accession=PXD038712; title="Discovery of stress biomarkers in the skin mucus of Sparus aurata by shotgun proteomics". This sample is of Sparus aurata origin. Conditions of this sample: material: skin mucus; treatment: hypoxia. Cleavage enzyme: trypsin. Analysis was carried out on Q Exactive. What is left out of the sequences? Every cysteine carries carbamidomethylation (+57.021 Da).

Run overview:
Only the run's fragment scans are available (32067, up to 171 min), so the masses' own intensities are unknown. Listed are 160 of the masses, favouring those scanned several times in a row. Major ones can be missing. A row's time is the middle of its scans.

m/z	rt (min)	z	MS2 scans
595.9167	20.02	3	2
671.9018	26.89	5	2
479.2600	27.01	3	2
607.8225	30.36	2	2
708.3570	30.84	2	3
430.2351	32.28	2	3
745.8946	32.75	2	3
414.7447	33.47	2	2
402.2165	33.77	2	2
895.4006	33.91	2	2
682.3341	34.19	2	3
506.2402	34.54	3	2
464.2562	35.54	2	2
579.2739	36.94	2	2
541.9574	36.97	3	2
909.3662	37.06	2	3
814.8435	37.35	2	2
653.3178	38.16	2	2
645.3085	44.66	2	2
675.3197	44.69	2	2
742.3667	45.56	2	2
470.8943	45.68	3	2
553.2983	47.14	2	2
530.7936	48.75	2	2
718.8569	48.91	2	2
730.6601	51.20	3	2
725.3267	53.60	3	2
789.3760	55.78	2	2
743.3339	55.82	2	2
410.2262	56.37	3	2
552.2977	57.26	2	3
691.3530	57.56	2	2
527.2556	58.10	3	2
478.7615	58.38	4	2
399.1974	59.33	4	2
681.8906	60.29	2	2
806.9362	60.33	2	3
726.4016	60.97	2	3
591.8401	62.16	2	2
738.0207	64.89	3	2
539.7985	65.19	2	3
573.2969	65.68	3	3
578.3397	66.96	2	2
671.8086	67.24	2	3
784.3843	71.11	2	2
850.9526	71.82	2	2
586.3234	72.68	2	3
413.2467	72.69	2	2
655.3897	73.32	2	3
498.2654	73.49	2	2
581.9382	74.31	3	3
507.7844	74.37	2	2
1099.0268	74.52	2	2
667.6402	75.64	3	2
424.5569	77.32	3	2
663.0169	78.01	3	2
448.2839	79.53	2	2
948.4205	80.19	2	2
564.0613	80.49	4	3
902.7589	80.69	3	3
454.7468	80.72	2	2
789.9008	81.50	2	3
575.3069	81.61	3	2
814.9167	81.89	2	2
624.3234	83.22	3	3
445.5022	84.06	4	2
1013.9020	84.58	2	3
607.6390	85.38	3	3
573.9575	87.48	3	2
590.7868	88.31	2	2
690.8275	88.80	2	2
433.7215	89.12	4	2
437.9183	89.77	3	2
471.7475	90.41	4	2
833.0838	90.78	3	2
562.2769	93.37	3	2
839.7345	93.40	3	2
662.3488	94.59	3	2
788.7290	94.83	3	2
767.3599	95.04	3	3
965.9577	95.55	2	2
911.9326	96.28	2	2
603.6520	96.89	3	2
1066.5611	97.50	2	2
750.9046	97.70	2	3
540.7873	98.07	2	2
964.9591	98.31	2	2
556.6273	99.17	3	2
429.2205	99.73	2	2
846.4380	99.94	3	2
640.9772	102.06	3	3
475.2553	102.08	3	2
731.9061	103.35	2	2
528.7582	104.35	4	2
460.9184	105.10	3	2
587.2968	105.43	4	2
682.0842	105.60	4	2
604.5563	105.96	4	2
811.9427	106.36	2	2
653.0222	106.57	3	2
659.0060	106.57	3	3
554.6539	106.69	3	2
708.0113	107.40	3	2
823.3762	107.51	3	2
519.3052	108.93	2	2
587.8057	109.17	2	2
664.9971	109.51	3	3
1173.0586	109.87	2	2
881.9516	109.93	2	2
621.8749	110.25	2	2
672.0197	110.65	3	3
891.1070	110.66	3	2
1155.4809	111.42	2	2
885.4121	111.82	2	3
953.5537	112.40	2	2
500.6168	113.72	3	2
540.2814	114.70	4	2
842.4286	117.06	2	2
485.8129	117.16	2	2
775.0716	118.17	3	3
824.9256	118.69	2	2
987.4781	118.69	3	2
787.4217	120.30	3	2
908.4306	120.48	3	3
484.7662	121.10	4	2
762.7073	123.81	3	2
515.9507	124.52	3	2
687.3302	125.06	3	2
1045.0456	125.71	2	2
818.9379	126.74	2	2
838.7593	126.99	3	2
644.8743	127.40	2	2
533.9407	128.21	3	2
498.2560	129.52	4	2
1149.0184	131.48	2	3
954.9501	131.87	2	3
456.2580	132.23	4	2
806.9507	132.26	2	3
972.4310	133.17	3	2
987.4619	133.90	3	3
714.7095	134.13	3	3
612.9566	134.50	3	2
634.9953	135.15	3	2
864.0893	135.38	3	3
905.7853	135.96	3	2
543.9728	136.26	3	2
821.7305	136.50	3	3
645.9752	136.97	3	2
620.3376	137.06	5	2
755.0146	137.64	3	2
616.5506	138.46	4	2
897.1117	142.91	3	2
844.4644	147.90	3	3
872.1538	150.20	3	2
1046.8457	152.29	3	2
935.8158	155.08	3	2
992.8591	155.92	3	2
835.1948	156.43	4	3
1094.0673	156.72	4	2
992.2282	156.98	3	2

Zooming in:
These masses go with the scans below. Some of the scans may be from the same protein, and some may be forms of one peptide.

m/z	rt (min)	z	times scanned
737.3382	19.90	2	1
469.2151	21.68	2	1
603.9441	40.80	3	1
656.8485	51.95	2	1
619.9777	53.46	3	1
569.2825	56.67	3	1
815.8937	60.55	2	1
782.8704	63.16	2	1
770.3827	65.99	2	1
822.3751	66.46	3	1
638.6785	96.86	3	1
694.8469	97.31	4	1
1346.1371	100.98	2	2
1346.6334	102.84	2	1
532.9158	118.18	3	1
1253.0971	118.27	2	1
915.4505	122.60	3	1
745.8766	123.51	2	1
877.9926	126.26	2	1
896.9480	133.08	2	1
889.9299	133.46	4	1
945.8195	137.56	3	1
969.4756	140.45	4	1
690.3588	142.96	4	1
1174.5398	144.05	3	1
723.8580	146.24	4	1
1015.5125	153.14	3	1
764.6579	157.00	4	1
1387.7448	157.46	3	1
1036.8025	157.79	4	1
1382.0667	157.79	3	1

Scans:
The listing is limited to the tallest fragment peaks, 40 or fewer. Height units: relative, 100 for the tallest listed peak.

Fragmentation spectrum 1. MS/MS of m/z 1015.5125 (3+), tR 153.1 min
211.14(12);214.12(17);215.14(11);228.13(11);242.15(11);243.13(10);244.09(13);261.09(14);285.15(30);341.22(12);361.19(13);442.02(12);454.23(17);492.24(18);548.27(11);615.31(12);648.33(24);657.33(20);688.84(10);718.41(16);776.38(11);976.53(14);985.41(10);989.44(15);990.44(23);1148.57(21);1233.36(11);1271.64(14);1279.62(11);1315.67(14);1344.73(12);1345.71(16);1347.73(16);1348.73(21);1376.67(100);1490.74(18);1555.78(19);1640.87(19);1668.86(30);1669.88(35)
Interpreted peaks: {"internal AVA": 242.15, "b3": 285.15, "b12-H2O(2+)": 648.33, "b12(2+)": 657.33, "y12(2+)": 688.84, "y11": 1279.62, "y12": 1376.67, "b14": 1555.78, "a15": 1640.87, "b15": 1668.86, "b15+i": 1669.88}
Proposed sequence: NAVAACQIIRDTLELPM(ox)TAEELLAETR
Reliability: 60%
Could also be: none in contention

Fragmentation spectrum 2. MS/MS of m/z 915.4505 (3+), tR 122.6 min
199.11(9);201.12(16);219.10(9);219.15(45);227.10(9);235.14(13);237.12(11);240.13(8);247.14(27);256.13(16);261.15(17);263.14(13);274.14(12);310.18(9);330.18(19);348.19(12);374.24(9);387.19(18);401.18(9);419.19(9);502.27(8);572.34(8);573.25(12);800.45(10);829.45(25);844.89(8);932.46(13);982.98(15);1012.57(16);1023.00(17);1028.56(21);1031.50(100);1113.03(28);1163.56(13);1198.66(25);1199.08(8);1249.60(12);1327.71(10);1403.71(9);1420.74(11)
Interpreted peaks: {"internal PT": 199.11, "internal VT": 201.12, "a2": 219.15, "b2": 247.14, "internal PTG": 256.13, "y2": 261.15, "internal TAT": 274.14, "b3-H2O": 330.18, "b3": 348.19, "y3": 374.24, "internal YPTG": 419.19, "b5-H2O": 502.27, "y16(2+)": 932.46, "y17(2+)": 982.98, "y18-NH3(2+)": 1023.00, "y18(2+)": 1031.50, "y19(2+)": 1113.03, "y20(2+)": 1163.56, "y21(2+)": 1199.08, "y22(2+)": 1249.60, "y12-NH3": 1403.71, "y12": 1420.74}
Proposed sequence: FVTATYPTGEEQGEYIRAVEELNK
Reliability: 90%
Could also be: none in contention

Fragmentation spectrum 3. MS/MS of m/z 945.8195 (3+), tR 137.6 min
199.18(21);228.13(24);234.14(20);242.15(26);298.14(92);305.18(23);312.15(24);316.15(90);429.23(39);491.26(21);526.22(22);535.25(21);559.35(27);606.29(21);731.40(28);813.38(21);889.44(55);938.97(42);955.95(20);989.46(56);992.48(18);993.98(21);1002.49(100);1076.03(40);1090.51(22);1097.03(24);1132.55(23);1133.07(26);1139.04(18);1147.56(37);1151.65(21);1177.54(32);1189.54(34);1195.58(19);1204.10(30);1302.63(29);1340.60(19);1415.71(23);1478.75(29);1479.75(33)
Interpreted peaks: {"internal NL": 228.13, "y2": 234.14, "b3-H2O": 298.14, "y3": 305.18, "b3": 316.15, "b4": 429.23, "y4": 491.26, "y5": 606.29, "y8": 889.44, "y17(2+)": 938.97, "y20(2+)": 1097.03, "y21-NH3(2+)": 1139.04, "y21(2+)": 1147.56, "y11": 1189.54, "y22-NH3(2+)": 1195.58, "y22(2+)": 1204.10, "y12": 1302.63, "y13": 1415.71}
Proposed sequence: DSIILTNSDPNLHLLGENPSVDWASK
Reliability: 90%
Could also be: none in contention

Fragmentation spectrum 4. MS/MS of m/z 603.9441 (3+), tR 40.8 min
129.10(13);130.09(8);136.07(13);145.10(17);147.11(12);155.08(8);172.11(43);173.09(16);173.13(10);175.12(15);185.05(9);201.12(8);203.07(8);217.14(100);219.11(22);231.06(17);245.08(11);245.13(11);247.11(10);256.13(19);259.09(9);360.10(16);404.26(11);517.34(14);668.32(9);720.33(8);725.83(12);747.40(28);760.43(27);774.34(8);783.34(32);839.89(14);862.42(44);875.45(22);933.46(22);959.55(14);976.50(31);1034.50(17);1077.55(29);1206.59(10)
Interpreted peaks: {"y1-H2O": 129.10, "y1-NH3": 130.09, "y1": 147.11, "internal DD-CO": 203.07, "a2": 217.14, "internal DD": 231.06, "internal DE": 245.08, "b2": 245.13, "internal EE": 259.09, "internal DDE": 360.10, "y3": 404.26, "y4": 517.34, "y11(2+)": 668.32, "y12(2+)": 725.83, "y6": 760.43, "y13-H2O(2+)": 774.34, "y13(2+)": 783.34, "y14(2+)": 839.89, "y7": 875.45, "y8": 976.50, "y9": 1077.55, "y10": 1206.59}
Proposed sequence: MLDDEETTDNELRTK
Reliability: 99%
Could also be: none in contention

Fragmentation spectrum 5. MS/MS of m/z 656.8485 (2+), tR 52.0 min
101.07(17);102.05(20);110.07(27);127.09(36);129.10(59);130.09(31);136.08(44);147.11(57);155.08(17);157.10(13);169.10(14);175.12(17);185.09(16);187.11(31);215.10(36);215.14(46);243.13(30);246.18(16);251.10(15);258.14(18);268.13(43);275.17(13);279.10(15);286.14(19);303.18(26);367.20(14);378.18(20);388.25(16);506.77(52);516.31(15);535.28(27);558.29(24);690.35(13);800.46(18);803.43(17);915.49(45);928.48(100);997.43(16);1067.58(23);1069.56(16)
Interpreted peaks: {"Q immonium": 101.07, "E immonium": 102.05, "y1-H2O": 129.10, "y1-NH3": 130.09, "y1": 147.11, "a2": 215.14, "b2": 243.13, "y2-NH3": 258.14, "y2": 275.17, "y3": 388.25, "y9(2+)": 506.77, "y4": 516.31, "y10(2+)": 535.28, "y7": 800.46, "y8": 915.49, "y10": 1069.56}
Proposed sequence: LEGPDGNIQLQK via the M+1 peak
Reliability: 90%
Could also be: none in contention

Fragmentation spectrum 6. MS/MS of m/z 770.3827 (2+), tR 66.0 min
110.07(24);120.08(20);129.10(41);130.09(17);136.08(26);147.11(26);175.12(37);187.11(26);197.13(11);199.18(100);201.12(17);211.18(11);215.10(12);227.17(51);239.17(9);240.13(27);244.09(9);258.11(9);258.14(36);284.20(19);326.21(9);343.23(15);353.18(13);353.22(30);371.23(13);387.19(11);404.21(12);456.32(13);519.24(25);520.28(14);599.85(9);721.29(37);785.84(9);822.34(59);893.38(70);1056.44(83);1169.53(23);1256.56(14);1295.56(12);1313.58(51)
Interpreted peaks: {"y1-H2O": 129.10, "y1-NH3": 130.09, "Y immonium": 136.08, "y1": 147.11, "a2": 199.18, "internal SL": 201.12, "b2": 227.17, "internal DQ": 244.09, "internal QE": 258.11, "y2-H2O": 258.14, "b3": 284.20, "a4": 343.23, "b4-H2O": 353.22, "b4": 371.23, "y3-NH3": 387.19, "y3": 404.21, "y4": 519.24, "y6": 721.29, "y7": 822.34, "y8": 893.38, "y9": 1056.44, "y10": 1169.53, "y11": 1256.56, "y12-H2O": 1295.56, "y12": 1313.58}
Proposed sequence: ILGSLYATSDDQEK
Reliability: 99%
Could also be: none in contention

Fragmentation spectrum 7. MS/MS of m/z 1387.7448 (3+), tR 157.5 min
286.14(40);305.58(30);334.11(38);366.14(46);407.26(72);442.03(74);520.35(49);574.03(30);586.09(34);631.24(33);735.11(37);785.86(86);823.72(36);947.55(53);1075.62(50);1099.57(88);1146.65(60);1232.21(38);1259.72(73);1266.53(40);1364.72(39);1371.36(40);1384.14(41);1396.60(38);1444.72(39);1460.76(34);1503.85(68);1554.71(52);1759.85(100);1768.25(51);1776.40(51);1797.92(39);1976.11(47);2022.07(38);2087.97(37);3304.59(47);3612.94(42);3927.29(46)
Interpreted peaks: {"y3": 407.26, "y4": 520.35, "y8": 947.55, "y9": 1075.62, "b10": 1099.57, "y10": 1146.65, "y11": 1259.72, "b13": 1444.72, "y13": 1503.85, "b16": 1759.85}
Proposed sequence: DTVLSALNREPTM(ox)DISPETVGTLSLIMLAQAQEVIFLK via the M+1 peak
Reliability: 85%
Could also be: none in contention

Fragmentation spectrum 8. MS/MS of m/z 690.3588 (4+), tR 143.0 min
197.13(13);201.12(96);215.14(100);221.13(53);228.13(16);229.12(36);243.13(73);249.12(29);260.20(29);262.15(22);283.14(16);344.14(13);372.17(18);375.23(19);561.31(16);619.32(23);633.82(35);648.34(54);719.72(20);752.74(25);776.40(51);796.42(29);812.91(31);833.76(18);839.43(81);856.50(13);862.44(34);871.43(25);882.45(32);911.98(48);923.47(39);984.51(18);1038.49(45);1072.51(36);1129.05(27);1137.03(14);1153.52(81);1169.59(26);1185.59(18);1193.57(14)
Interpreted peaks: {"a2": 215.14, "b2": 243.13, "y2": 260.20, "internal EVD": 344.14, "b3": 372.17, "y18(3+)": 719.72, "y19(3+)": 752.74, "y20(3+)": 796.42, "y21(3+)": 839.43, "y22(3+)": 882.45, "b18(2+)": 1072.51, "b19(2+)": 1129.05, "b20(2+)": 1193.57}
Proposed sequence: LEEMVSRLDQEVTEVDRNIELLK
Reliability: 90%
Could also be: none in contention

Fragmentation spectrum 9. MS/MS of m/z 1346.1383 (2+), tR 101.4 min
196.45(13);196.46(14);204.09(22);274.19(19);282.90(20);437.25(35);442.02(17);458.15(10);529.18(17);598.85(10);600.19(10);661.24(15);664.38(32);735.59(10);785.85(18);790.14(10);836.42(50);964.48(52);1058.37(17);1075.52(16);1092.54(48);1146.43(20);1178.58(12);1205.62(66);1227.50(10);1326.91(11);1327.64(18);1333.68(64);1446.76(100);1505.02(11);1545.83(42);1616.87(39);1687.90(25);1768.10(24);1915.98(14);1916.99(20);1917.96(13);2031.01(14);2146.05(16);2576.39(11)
Interpreted peaks: {"y2": 274.19, "y3": 437.25, "b5-NH3": 458.15, "b6-NH3": 529.18, "b7": 661.24, "y5": 664.38, "y7": 836.42, "y8": 964.48, "b12-NH3": 1058.37, "y9-NH3": 1075.52, "y9": 1092.54, "b13": 1146.43, "y10": 1205.62, "y11": 1333.68, "y12": 1446.76, "y13": 1545.83, "y14": 1616.87, "y15": 1687.90, "y18": 1915.98, "y18+i": 1916.99, "y19": 2031.01, "y20": 2146.05}
Proposed sequence: TGSDNADN(deam)GGNAAVLQLQQGDQVYVR
Reliability: 95%
Could also be: none in contention

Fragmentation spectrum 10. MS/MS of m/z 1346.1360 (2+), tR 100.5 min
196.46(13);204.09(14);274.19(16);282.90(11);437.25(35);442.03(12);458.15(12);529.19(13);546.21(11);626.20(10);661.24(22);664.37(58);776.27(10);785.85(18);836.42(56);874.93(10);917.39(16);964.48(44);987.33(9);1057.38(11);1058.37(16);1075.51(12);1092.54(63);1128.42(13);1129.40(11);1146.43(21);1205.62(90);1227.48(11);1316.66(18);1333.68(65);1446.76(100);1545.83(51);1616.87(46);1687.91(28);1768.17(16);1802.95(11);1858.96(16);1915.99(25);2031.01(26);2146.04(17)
Same precursor as scan 9. The peaks in common include that scan's y11, y12, y13, y14, y15, y18, y19 and y20.
Interpreted peaks: {"y2": 274.19, "y3": 437.25, "b5-NH3": 458.15, "b6-NH3": 529.19, "b6": 546.21, "b7": 661.24, "y5": 664.37, "b8": 776.27, "y7": 836.42, "y8": 964.48, "b11-NH3": 987.33, "b12-H2O": 1057.38, "b12-NH3": 1058.37, "y9-NH3": 1075.51, "y9": 1092.54, "b13-H2O": 1128.42, "b13-NH3": 1129.40, "b13": 1146.43, "y10": 1205.62, "b14-H2O": 1227.48, "y11-NH3": 1316.66, "y11": 1333.68, "y12": 1446.76, "y13": 1545.83, "y14": 1616.87, "y15": 1687.91, "y17": 1858.96, "y18": 1915.99, "y19": 2031.01, "y20": 2146.04}
Proposed sequence: TGSDNADN(deam)GGNAAVLQLQQGDQVYVR
Reliability: 99%
Could also be: none in contention

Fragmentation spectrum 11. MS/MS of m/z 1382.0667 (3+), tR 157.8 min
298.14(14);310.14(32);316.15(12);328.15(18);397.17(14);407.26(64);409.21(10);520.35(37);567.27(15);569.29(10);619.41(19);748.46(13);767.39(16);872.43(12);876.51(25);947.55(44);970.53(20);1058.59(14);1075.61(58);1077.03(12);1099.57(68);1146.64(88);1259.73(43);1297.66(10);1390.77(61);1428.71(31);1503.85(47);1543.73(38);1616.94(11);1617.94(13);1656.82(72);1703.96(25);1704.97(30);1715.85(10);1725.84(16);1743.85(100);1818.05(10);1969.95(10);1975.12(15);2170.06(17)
Interpreted peaks: {"b3-H2O": 298.14, "internal EPT-H2O": 310.14, "b3": 316.15, "internal EPT": 328.15, "y3": 407.26, "y4": 520.35, "b6-H2O": 569.29, "y5": 619.41, "y6": 748.46, "b16(2+)": 872.43, "y7": 876.51, "y8": 947.55, "b9": 970.53, "y9-NH3": 1058.59, "y9": 1075.61, "b20-NH3(2+)": 1077.03, "b10": 1099.57, "y10": 1146.64, "y11": 1259.73, "b12": 1297.66, "y12": 1390.77, "b13": 1428.71, "y13": 1503.85, "b14": 1543.73, "y14": 1616.94, "y14+i": 1617.94, "b15": 1656.82, "y15": 1703.96, "y15+i": 1704.97, "a16": 1715.85, "b16-H2O": 1725.84, "b16": 1743.85, "b18": 1969.95, "y18": 1975.12, "b20": 2170.06}
Proposed sequence: DTVLSALNREPTMDISPETVGTLSLIMLAQAQEVIFLK
Reliability: 99%
Could also be: none in contention

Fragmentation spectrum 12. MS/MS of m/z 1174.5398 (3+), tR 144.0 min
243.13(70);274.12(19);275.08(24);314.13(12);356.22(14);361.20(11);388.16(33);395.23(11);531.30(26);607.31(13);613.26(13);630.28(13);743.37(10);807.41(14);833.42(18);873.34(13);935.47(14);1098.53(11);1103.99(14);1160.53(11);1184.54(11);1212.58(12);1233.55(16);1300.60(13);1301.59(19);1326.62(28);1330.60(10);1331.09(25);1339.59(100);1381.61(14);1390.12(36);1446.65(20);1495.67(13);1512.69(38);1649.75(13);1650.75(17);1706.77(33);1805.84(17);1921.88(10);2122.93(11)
Interpreted peaks: {"b2": 243.13, "internal IC": 274.12, "internal CN": 275.08, "internal TPD": 314.13, "b3": 356.22, "y2": 361.20, "internal ICN": 388.16, "y4": 531.30, "b5-NH3": 613.26, "b5": 630.28, "b6": 743.37, "y6": 807.41, "y7": 935.47, "y8": 1098.53, "y9": 1212.58, "y20(2+)": 1233.55, "y10": 1326.62, "y22-H2O(2+)": 1330.60, "y22-NH3(2+)": 1331.09, "y22(2+)": 1339.59, "y23-NH3(2+)": 1381.61, "y23(2+)": 1390.12, "y24(2+)": 1446.65, "y11-NH3": 1495.67, "y11": 1512.69, "y12": 1649.75, "y12+i": 1650.75, "y13": 1706.77, "y14": 1805.84, "y17": 2122.93}
Proposed sequence: LEICNLTPDTLESDDVGHWNNYQFEGIWR
Reliability: 99%
Could also be: none in contention

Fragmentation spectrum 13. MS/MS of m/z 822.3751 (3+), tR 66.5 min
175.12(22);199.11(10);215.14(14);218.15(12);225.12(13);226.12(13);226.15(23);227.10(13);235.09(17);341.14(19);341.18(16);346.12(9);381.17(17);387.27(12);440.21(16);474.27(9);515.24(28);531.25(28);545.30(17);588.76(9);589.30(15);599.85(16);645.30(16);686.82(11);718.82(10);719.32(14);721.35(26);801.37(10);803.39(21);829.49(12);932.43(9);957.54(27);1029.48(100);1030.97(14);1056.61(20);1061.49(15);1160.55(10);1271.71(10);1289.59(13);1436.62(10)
Interpreted peaks: {"internal PE-CO": 199.11, "y2": 218.15, "internal PQ": 226.12, "b2": 226.15, "internal PE": 227.10, "internal PQD": 341.14, "b3": 341.18, "internal PGPE": 381.17, "internal PQDV": 440.21, "y5": 474.27, "y10(2+)": 515.24, "b10(2+)": 531.25, "y6": 545.30, "y11(2+)": 588.76, "b12(2+)": 645.30, "b13(2+)": 718.82, "b13(2+)+i": 719.32, "b7": 721.35, "b8-NH3": 801.37, "y8": 803.39, "y9": 932.43, "y10": 1029.48, "b10": 1061.49, "b11": 1160.55, "b12": 1289.59, "b13": 1436.62}
Proposed sequence: PKDPGPEPQDVEM(ox)PEEEAANAAK
Reliability: 99%
Could also be: none in contention

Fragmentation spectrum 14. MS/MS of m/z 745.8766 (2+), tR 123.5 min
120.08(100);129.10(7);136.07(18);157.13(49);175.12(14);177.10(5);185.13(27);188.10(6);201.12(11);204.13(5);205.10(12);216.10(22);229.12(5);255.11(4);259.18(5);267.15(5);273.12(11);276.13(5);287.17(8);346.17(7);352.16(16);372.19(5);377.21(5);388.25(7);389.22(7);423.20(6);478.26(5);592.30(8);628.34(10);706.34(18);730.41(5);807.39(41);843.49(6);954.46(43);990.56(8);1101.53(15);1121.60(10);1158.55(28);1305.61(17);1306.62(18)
Interpreted peaks: {"F immonium": 120.08, "a2": 157.13, "y1": 175.12, "internal FG-CO": 177.10, "b2": 185.13, "internal TN-CO": 188.10, "internal FG": 205.10, "internal TN": 216.10, "internal FGF": 352.16, "y3": 377.21, "b4": 389.22, "y4": 478.26, "y5": 592.30, "y6": 706.34, "y7": 807.39, "y8": 954.46, "y9": 1101.53, "y10": 1158.55, "y11": 1305.61, "y11+i": 1306.62}
Proposed sequence: AIFGFFTNNTTTR via the M+1 peak
Reliability: 99%
Could also be: none in contention

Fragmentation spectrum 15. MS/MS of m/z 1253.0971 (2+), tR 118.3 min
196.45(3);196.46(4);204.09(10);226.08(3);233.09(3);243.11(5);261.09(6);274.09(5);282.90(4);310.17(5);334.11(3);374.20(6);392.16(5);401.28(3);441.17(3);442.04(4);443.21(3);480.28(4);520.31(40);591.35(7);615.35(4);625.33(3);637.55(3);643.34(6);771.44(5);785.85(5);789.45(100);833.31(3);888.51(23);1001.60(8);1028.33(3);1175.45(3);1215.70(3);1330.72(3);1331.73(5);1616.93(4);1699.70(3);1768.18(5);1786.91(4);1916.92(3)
Interpreted peaks: {"a2": 233.09, "internal NQ": 243.11, "b2": 261.09, "y2": 310.17, "internal PLY": 374.20, "internal IDDV": 443.21, "internal PTAPL": 480.28, "y4": 520.31, "y5": 591.35, "internal PTAPLY": 643.34, "y7-H2O": 771.44, "y7": 789.45, "b7": 833.31, "y8": 888.51, "y9": 1001.60, "b10": 1175.45, "y11": 1215.70, "y12": 1330.72, "y12+i": 1331.73, "b15-NH3": 1699.70, "y16": 1786.91}
Proposed sequence: MENQSENNDIDDVIVPTAPLYK
Reliability: 99%
Could also be: none in contention

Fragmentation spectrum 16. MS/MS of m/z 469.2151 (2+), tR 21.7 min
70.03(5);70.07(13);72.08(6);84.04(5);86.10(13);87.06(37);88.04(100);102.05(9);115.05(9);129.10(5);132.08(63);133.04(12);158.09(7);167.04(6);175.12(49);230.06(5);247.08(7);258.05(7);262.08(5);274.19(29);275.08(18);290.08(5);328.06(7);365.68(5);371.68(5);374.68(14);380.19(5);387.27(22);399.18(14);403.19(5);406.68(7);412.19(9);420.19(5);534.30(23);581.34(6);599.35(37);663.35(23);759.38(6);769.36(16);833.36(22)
Interpreted peaks: {"V immonium": 72.08, "E-H2O immonium": 84.04, "L/I immonium": 86.10, "a1": 87.06, "E immonium": 102.05, "C(cam) immonium": 133.04, "y1-NH3": 158.09, "y1": 175.12, "a2": 247.08, "b2-NH3": 258.05, "y2": 274.19, "b2": 275.08, "y6-CH4SO(2+)": 380.19, "y3": 387.27, "y6-H2O(2+)": 403.19, "y6(2+)": 412.19, "y4": 534.30, "y5-CH4SO": 599.35, "y5": 663.35, "y6-CH4SO": 759.38}
Proposed sequence: NCEM(ox)IVR
Reliability: 99%
Could also be: none in contention

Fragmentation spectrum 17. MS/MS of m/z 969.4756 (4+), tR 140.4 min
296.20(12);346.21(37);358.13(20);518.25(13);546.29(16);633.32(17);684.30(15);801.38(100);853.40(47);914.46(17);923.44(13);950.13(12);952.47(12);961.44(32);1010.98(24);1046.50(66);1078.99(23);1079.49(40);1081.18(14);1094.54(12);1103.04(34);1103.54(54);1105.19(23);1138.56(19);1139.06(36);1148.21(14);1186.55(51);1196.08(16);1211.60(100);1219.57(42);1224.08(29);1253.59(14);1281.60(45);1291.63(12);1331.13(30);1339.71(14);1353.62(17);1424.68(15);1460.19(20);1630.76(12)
Interpreted peaks: none made
Proposed sequence: no confident match

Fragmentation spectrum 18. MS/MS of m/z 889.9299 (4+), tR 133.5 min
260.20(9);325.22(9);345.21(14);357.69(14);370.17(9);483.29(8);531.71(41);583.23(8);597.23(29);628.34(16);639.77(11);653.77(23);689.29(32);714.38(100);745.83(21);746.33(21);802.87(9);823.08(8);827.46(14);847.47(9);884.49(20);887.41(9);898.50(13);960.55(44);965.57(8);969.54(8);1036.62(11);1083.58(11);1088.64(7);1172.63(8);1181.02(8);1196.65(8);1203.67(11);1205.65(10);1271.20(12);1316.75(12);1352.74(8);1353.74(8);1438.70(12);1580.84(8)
Interpreted peaks: {"y3": 345.21, "y7(2+)": 357.69, "internal PSAN": 370.17, "b8(2+)": 531.71, "b9(2+)": 597.23, "b10(2+)": 653.77, "b11(2+)": 689.29, "y7": 714.38, "b12(2+)": 745.83, "b12(2+)+i": 746.33, "y8": 827.46, "y9": 898.50, "y10": 969.54, "y11": 1083.58, "b19(2+)": 1181.02, "y12": 1196.65}
Proposed sequence: DRYNTHCDMIALLCKPENELNAAIPSANPTK
Reliability: 90%
Could also be: none in contention
Probable co-eluting peptide: KPVSAQQLLACGVLDKPTFNQLIK (3+), giving y2 260.20, b3 325.22, b5 483.29, y8 960.55, b9 965.57, b10 1036.62, y9 1088.64, y10 1203.67, y11 1316.75, b13 1352.74, b15 1580.84

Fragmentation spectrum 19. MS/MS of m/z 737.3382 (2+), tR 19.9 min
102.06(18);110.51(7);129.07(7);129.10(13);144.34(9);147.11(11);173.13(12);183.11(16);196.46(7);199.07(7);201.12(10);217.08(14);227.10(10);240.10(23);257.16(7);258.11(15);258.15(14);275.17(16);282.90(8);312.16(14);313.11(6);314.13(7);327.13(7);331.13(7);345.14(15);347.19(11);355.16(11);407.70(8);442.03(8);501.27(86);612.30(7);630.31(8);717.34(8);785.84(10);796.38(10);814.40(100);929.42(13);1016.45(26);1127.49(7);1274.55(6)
Interpreted peaks: {"E immonium": 102.06, "y1-H2O": 129.10, "y1": 147.11, "b2-H2O": 240.10, "b2": 258.11, "a3": 345.14, "y7(2+)": 407.70, "y6": 717.34, "y7-H2O": 796.38, "y7": 814.40}
Proposed sequence: QEDSSIPPENETK
Reliability: 85%
Could also be: none in contention

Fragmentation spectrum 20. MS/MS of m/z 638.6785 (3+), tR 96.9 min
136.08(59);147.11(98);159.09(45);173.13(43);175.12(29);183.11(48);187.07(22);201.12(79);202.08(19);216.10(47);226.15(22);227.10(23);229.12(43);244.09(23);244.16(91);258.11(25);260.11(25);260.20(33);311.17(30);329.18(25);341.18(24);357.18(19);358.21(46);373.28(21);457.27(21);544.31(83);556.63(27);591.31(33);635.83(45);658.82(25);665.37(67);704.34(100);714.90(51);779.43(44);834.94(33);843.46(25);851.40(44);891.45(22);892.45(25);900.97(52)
Interpreted peaks: {"y1": 147.11, "a2": 201.12, "b2": 229.12, "y2": 260.20, "a3": 329.18, "b3": 357.18, "y3": 373.28, "y11(2+)": 665.37, "y12(2+)": 714.90, "y13(2+)": 779.43, "y14-NH3(2+)": 834.94, "y14(2+)": 843.46, "y15-NH3(2+)": 892.45, "y15(2+)": 900.97}
Proposed sequence: LDQEVTEVDRNIELLK
Reliability: 99%
Could also be: none in contention
Probable co-eluting peptide: ISQMTWDSNFCSVNPK (3+), giving y2 244.16, y3 358.21, y4 457.27, y5 544.31, y6 704.34, y7 851.40

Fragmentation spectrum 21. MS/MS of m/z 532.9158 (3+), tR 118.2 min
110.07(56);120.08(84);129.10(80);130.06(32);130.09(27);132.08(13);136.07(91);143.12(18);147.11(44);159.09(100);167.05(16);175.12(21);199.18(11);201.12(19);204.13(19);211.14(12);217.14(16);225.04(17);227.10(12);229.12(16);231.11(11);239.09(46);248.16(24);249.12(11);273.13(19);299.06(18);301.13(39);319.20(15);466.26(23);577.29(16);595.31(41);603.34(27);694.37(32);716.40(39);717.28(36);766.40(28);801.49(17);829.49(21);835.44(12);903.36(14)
Interpreted peaks: {"H immonium": 110.07, "F immonium": 120.08, "y1-H2O": 129.10, "y1-NH3": 130.09, "Y immonium": 136.07, "y1": 147.11, "W immonium": 159.09, "internal VE-CO": 201.12, "internal VE": 229.12, "y2": 248.16, "a2": 273.13, "b2": 301.13, "y3": 319.20, "y4": 466.26, "y5-H2O": 577.29, "y5": 595.31, "y6": 694.37, "b6": 717.28, "b7": 903.36}
Proposed sequence: HYSVDDWVEFATK
Reliability: 99%
Could also be: none in contention

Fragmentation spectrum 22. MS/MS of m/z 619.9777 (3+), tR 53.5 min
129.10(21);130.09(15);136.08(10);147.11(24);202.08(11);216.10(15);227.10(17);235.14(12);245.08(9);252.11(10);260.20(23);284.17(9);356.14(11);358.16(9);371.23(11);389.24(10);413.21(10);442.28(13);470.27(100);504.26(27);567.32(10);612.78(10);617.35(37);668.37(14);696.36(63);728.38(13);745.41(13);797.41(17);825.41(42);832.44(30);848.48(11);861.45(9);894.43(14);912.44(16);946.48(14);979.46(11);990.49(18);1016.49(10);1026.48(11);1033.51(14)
Interpreted peaks: {"y1-H2O": 129.10, "y1-NH3": 130.09, "y1": 147.11, "internal SN": 202.08, "internal SQ": 216.10, "internal EP": 227.10, "internal DE": 245.08, "y2": 260.20, "b5(2+)": 284.17, "internal EPE": 356.14, "internal LDE": 358.16, "y3-H2O": 371.23, "y3": 389.24, "b7(2+)": 413.21, "a4": 442.28, "b4": 470.27, "y4": 504.26, "b5": 567.32, "y5": 617.35, "a6": 668.37, "b6": 696.36, "y6-NH3": 728.38, "y6": 745.41, "a7": 797.41, "b7": 825.41, "y7": 832.44, "b8-H2O": 894.43, "b8": 912.44, "y8": 946.48, "y9-NH3": 1016.49, "b9": 1026.48, "y9": 1033.51}
Proposed sequence: ARLEPEESNSQLDELK
Reliability: 99%
Could also be: none in contention

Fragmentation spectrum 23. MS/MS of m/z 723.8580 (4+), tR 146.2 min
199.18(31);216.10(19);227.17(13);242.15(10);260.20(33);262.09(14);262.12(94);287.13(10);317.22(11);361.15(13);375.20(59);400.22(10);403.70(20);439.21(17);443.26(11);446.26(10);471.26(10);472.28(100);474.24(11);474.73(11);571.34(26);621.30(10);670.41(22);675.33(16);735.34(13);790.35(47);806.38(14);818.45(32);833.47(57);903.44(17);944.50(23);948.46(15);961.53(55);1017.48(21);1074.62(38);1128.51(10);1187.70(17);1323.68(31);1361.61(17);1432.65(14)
Interpreted peaks: {"y2": 260.20, "b2": 262.09, "internal ASQ": 287.13, "y3": 317.22, "b3": 361.15, "internal LFN": 375.20, "internal LASQ": 400.22, "y4": 446.26, "b4": 474.24, "b5": 621.30, "y6": 675.33, "b6": 735.34, "y7": 790.35, "b7": 806.38, "y8": 903.44, "b9": 948.46, "y9": 1017.48, "y10-NH3": 1128.51, "y12": 1361.61, "y13": 1432.65}
Proposed sequence: TCVLFNAAALASQIASEQNLDNDEGLK
Reliability: 99%
Could also be: none in contention

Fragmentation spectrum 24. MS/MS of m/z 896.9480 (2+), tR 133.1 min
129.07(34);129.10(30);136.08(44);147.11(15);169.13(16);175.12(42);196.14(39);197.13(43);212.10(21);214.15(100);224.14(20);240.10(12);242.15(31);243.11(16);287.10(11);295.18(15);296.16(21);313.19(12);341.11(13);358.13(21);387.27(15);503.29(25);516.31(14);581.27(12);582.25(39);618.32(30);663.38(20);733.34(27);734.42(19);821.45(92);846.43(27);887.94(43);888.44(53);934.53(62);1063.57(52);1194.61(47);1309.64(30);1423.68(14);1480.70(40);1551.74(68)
Interpreted peaks: {"internal AG": 129.07, "y1": 175.12, "a2": 214.15, "b2-H2O": 224.14, "b2": 242.15, "internal AGN": 243.11, "internal GND": 287.10, "b3-H2O": 295.18, "b3-NH3": 296.16, "b3": 313.19, "internal AGND": 358.13, "y3": 387.27, "y4": 516.31, "b6-H2O": 581.27, "b6-NH3": 582.25, "y5": 663.38, "y6": 734.42, "y7": 821.45, "parent-H2O(2+)": 887.94, "parent-H2O(2+)+i": 888.44, "y8": 934.53, "y9": 1063.57, "y10": 1194.61, "y11": 1309.64, "y12": 1423.68, "y13": 1480.70, "y14": 1551.74}
Proposed sequence: QIAGNDMEISAFELVR
Reliability: 99%
Could also be: none in contention

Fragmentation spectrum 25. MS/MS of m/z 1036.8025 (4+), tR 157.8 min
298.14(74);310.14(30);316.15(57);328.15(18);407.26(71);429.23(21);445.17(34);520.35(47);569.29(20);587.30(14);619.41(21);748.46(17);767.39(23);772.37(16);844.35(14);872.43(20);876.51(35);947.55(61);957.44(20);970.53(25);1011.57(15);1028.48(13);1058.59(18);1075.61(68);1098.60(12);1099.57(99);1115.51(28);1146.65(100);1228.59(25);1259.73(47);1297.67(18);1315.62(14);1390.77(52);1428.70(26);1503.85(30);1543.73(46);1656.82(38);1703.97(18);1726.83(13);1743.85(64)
The same neutral mass as scan 11, at another charge and at about the same time. The peaks in common include that scan's y7, y8, y9, y10, y11, y12, y13 and y15.
Interpreted peaks: {"b3-H2O": 298.14, "internal EPT-H2O": 310.14, "b3": 316.15, "internal EPT": 328.15, "y3": 407.26, "b4": 429.23, "internal PTMD": 445.17, "y4": 520.35, "b6-H2O": 569.29, "b6": 587.30, "y5": 619.41, "y6": 748.46, "b14(2+)": 772.37, "b16(2+)": 872.43, "y7": 876.51, "y8": 947.55, "b9": 970.53, "y9-NH3": 1058.59, "y9": 1075.61, "b10": 1099.57, "y10": 1146.65, "y11": 1259.73, "b12": 1297.67, "y12": 1390.77, "b13": 1428.70, "y13": 1503.85, "b14": 1543.73, "b15": 1656.82, "y15": 1703.97, "b16-NH3": 1726.83, "b16": 1743.85}
Proposed sequence: DTVLSALNREPTMDISPETVGTLSLIMLAQAQEVIFLK
Reliability: 99%
Could also be: none in contention

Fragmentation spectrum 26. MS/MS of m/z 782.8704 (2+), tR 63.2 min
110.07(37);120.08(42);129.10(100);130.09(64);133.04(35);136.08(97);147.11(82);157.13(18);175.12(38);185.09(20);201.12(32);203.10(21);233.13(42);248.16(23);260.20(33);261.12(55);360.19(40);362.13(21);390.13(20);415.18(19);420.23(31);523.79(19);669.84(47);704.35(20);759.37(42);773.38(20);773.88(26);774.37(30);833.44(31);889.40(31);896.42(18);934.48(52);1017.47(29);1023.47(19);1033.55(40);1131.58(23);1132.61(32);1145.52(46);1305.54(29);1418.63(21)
Interpreted peaks: {"y1-H2O": 129.10, "y1-NH3": 130.09, "C(cam) immonium": 133.04, "Y immonium": 136.08, "y1": 147.11, "y2": 260.20, "a3": 362.13, "b3": 390.13, "y3": 420.23, "y8(2+)": 523.79, "y10(2+)": 669.84, "parent-H2O(2+)": 773.88, "b7": 889.40, "b9": 1145.52, "b10": 1305.54, "b11": 1418.63}
Proposed sequence: (pyro)-QDYETLRQQCLK
Reliability: 90%
Could also be: none in contention

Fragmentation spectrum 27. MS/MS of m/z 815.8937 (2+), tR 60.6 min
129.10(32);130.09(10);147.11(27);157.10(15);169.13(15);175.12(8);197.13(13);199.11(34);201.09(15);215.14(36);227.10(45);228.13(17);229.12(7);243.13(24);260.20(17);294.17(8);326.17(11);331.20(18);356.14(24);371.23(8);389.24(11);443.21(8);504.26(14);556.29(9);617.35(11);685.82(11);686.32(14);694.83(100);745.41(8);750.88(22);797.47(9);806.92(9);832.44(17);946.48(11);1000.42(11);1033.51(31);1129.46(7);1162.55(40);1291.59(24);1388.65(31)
Against scan 22, the neutral mass is about 227.14 Da lighter. Shared peaks include that scan's y2, y3, y4, y5, y6, y7, y8 and y9. Moved by the same mass: that scan's b4 to 243.13 (b2 here).
Interpreted peaks: {"y1-H2O": 129.10, "y1-NH3": 130.09, "y1": 147.11, "internal EP-CO": 199.11, "a2": 215.14, "internal EP": 227.10, "internal LD": 229.12, "b2": 243.13, "y2": 260.20, "internal EPE": 356.14, "y3-H2O": 371.23, "y3": 389.24, "y4": 504.26, "y5": 617.35, "y12-H2O(2+)": 685.82, "y12-NH3(2+)": 686.32, "y12(2+)": 694.83, "y6": 745.41, "y7": 832.44, "y8": 946.48, "y9": 1033.51, "y10": 1162.55, "y11": 1291.59, "y12": 1388.65}
Proposed sequence: LEPEESNSQLDELK
Reliability: 99%
Could also be: none in contention

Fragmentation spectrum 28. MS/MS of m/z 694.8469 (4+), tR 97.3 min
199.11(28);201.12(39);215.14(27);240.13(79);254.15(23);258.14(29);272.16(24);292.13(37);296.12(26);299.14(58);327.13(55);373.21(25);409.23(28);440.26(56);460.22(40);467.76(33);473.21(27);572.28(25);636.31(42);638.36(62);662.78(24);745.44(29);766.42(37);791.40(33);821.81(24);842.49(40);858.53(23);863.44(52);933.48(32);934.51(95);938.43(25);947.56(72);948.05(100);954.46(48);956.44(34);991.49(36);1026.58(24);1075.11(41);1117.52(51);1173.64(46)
Interpreted peaks: {"a2": 199.11, "internal PAA": 240.13, "b3-H2O": 296.12, "y4": 440.26, "internal PAYQ": 460.22, "y10(2+)": 467.76, "internal PNFN": 473.21, "internal PNFNV": 572.28, "y6": 638.36, "y8": 766.42, "y10": 934.51, "b9-H2O": 938.43, "b9": 956.44, "y13": 1173.64}
Proposed sequence: EPSAPNFNVPAYQSTPAAPAAGPTPAPR
Reliability: 60%
Could also be: none in contention

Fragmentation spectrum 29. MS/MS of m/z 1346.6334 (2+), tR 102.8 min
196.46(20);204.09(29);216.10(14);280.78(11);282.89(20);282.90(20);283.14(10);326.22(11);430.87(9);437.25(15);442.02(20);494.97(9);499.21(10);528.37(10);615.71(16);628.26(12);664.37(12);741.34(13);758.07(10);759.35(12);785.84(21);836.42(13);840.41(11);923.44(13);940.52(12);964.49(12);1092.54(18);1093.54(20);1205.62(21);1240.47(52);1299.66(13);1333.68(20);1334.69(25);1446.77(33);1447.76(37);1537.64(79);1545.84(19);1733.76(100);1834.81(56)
Interpreted peaks: {"y3": 437.25, "y5": 664.37, "y7": 836.42, "y8": 964.49, "y9": 1092.54, "y9+i": 1093.54, "y10": 1205.62, "y11": 1333.68, "y11+i": 1334.69, "y12": 1446.77, "y12+i": 1447.76, "y13": 1545.84}
Proposed sequence: SGCDGADNGGNAAVLQLQQGDQVYVR
Reliability: 90%
Could also be: none in contention

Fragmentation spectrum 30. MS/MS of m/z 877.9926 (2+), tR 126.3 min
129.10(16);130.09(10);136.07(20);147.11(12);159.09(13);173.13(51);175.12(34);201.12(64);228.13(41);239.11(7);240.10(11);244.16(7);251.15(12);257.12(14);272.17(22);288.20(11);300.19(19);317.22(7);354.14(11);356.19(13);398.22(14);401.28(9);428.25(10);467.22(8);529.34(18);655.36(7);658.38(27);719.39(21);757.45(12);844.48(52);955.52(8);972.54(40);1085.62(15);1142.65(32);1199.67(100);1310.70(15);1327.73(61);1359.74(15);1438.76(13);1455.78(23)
Interpreted peaks: {"a2": 173.13, "y1": 175.12, "b2": 201.12, "internal VQ": 228.13, "internal QQ": 257.12, "y2": 288.20, "b3": 300.19, "internal VQQ": 356.19, "y3": 401.28, "b4": 428.25, "y4": 529.34, "y12-H2O(2+)": 655.36, "y5": 658.38, "y13-H2O(2+)": 719.39, "y6": 757.45, "y7": 844.48, "y8-NH3": 955.52, "y8": 972.54, "y9": 1085.62, "y10": 1142.65, "y11": 1199.67, "y12-NH3": 1310.70, "y12": 1327.73, "y13-NH3": 1438.76, "y13": 1455.78}
Proposed sequence: SIVQQGGLQSVEQLIR
Reliability: 99%
Could also be: none in contention

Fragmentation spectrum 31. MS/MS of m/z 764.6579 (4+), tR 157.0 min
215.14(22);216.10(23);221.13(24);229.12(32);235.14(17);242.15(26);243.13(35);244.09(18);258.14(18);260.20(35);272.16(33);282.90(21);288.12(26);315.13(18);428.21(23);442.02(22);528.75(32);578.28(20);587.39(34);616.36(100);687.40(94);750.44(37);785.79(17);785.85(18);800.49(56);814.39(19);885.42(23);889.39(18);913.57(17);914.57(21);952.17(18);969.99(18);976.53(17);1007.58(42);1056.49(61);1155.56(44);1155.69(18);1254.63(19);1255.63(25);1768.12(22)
Interpreted peaks: {"internal TI": 215.14, "internal VE": 229.12, "internal LAG": 242.15, "internal EL": 243.13, "internal GAD": 244.09, "internal VTG": 258.14, "y2": 260.20, "internal TGE": 288.12, "internal AGAD": 315.13, "b10(2+)": 528.75, "b11(2+)": 578.28, "y6": 616.36, "y7": 687.40, "y8": 800.49, "b7": 814.39, "b8": 885.42, "y9": 913.57, "b10": 1056.49, "b11": 1155.56, "y11": 1155.69, "b12": 1254.63, "b12+i": 1255.63}
Proposed sequence: FPSHTIMAGNVVTGEMVEELILAGADIIK
Reliability: 90%
Could also be: none in contention

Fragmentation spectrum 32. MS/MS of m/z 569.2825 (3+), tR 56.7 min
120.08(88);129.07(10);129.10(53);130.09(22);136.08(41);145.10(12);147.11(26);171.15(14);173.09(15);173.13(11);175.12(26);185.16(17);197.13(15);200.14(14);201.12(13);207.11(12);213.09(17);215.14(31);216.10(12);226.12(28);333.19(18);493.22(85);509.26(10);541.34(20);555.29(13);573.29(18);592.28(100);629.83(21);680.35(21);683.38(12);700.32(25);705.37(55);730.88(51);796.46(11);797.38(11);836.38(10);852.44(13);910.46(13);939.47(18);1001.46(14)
Interpreted peaks: {"F immonium": 120.08, "y1": 175.12, "internal PD": 213.09, "internal PQ": 226.12, "y3": 333.19, "y4": 493.22, "b5": 555.29, "y5": 592.28, "y6": 705.37, "b8-H2O": 836.38, "y7": 852.44, "y8": 939.47, "b9": 1001.46}
Proposed sequence: NSKPQPDSFLVCASR
Reliability: 99%
Could also be: none in contention

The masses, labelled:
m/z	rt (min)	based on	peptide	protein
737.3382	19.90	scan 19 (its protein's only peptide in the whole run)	QEDSSIPPENETK	UBP1 (rests on one peptide)
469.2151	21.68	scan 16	NCEM(ox)IVR	Complement C1q-like protein 4 (A0A671VX03)
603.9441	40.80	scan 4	MLDDEETTDNELRTK	pdcd6ip
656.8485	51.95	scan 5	LEGPDGNIQLQK via the M+1 peak	AHNAK
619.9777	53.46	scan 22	ARLEPEESNSQLDELK	CD2AP
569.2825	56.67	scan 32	NSKPQPDSFLVCASR	PUDP
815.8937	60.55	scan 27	LEPEESNSQLDELK	CD2AP
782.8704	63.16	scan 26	(pyro)-QDYETLRQQCLK	calpain-2 (A0A671YQ70)
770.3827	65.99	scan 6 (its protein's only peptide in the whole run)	ILGSLYATSDDQEK	CTR9 (rests on one peptide)
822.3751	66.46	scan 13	PKDPGPEPQDVEM(ox)PEEEAANAAK	PSMD3
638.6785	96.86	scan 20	LDQEVTEVDRNIELLK	tsg101a
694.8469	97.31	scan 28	EPSAPNFNVPAYQSTPAAPAAGPTPAPR (uncertain)	pdcd6ip, if the peptide is right
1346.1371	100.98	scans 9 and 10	TGSDNADN(deam)GGNAAVLQLQQGDQVYVR	Complement C1q-like protein 4 (A0A671VX03)
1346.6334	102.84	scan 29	SGCDGADNGGNAAVLQLQQGDQVYVR	a variant or close relative of Complement C1q-like protein 4 (A0A671VX03)
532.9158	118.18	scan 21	HYSVDDWVEFATK	GMPR2
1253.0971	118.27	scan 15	MENQSENNDIDDVIVPTAPLYK	tsg101a
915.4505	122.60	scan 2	FVTATYPTGEEQGEYIRAVEELNK	pdcd6ip
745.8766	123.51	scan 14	AIFGFFTNNTTTR via the M+1 peak	PSMD3
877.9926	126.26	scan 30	SIVQQGGLQSVEQLIR	pdcd6ip
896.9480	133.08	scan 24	QIAGNDMEISAFELVR	calpain-2 (A0A671YQ70)
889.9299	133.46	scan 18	DRYNTHCDMIALLCKPENELNAAIPSANPTK	pdcd6ip
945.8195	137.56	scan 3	DSIILTNSDPNLHLLGENPSVDWASK	NIBAN2
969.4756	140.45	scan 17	unassigned	-
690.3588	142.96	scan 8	LEEMVSRLDQEVTEVDRNIELLK	tsg101a
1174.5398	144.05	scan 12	LEICNLTPDTLESDDVGHWNNYQFEGIWR	calpain-2 (A0A671YQ70)
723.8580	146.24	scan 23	TCVLFNAAALASQIASEQNLDNDEGLK	pdcd6ip
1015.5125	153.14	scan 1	NAVAACQIIRDTLELPM(ox)TAEELLAETR (uncertain)	PUDP, if the peptide is right
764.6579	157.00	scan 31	FPSHTIMAGNVVTGEMVEELILAGADIIK	GMPR2
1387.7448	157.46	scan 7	DTVLSALNREPTM(ox)DISPETVGTLSLIMLAQAQEVIFLK via the M+1 peak	pdcd6ip
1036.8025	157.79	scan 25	DTVLSALNREPTMDISPETVGTLSLIMLAQAQEVIFLK	pdcd6ip
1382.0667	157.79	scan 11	DTVLSALNREPTMDISPETVGTLSLIMLAQAQEVIFLK	pdcd6ip

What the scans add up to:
- Scans 2, 4, 7, 11, 18, 23, 25 and 30: 6 peptides of Programmed cell death 6-interacting protein (pdcd6ip, A0A671U1Q6). These scans cover residues 24-47, 120-146, 164-201, 422-437, 456-470 and 510-540 of its 935 residues. Scan 28 may belong here too.
- Scans 8, 15 and 20: 3 peptides of Tumor susceptibility 101a (tsg101a, A0A671Y0A4). These scans cover residues 270-292 and 305-326 of its 390 residues.
- Scans 9, 10, 16 and 29: 3 peptides of Complement C1q-like protein 4 (LOC115589661, A0A671VX03) or of its close relatives.
- Scans 12, 24 and 26: 3 peptides of calpain-2 (LOC115597148, A0A671YQ70). These scans cover residues 30-41, 338-366 and 537-552 of its 705 residues.
- Scans 13 and 14: 2 peptides of 26S proteasome non-ATPase regulatory subunit 3 (PSMD3, A0A671WHM3). These scans cover residues 24-46 and 100-112 of its 519 residues.
- Scans 21 and 31: 2 peptides of GMP reductase (GMPR2, A0A671UPA9). These scans cover residues 100-112 and 170-198 of its 369 residues.
- Scans 22 and 27: 2 peptides of Osteoclast-stimulating factor 1 (CD2AP, A0A671TZT2). These scans cover residues 583-598 of its 650 residues.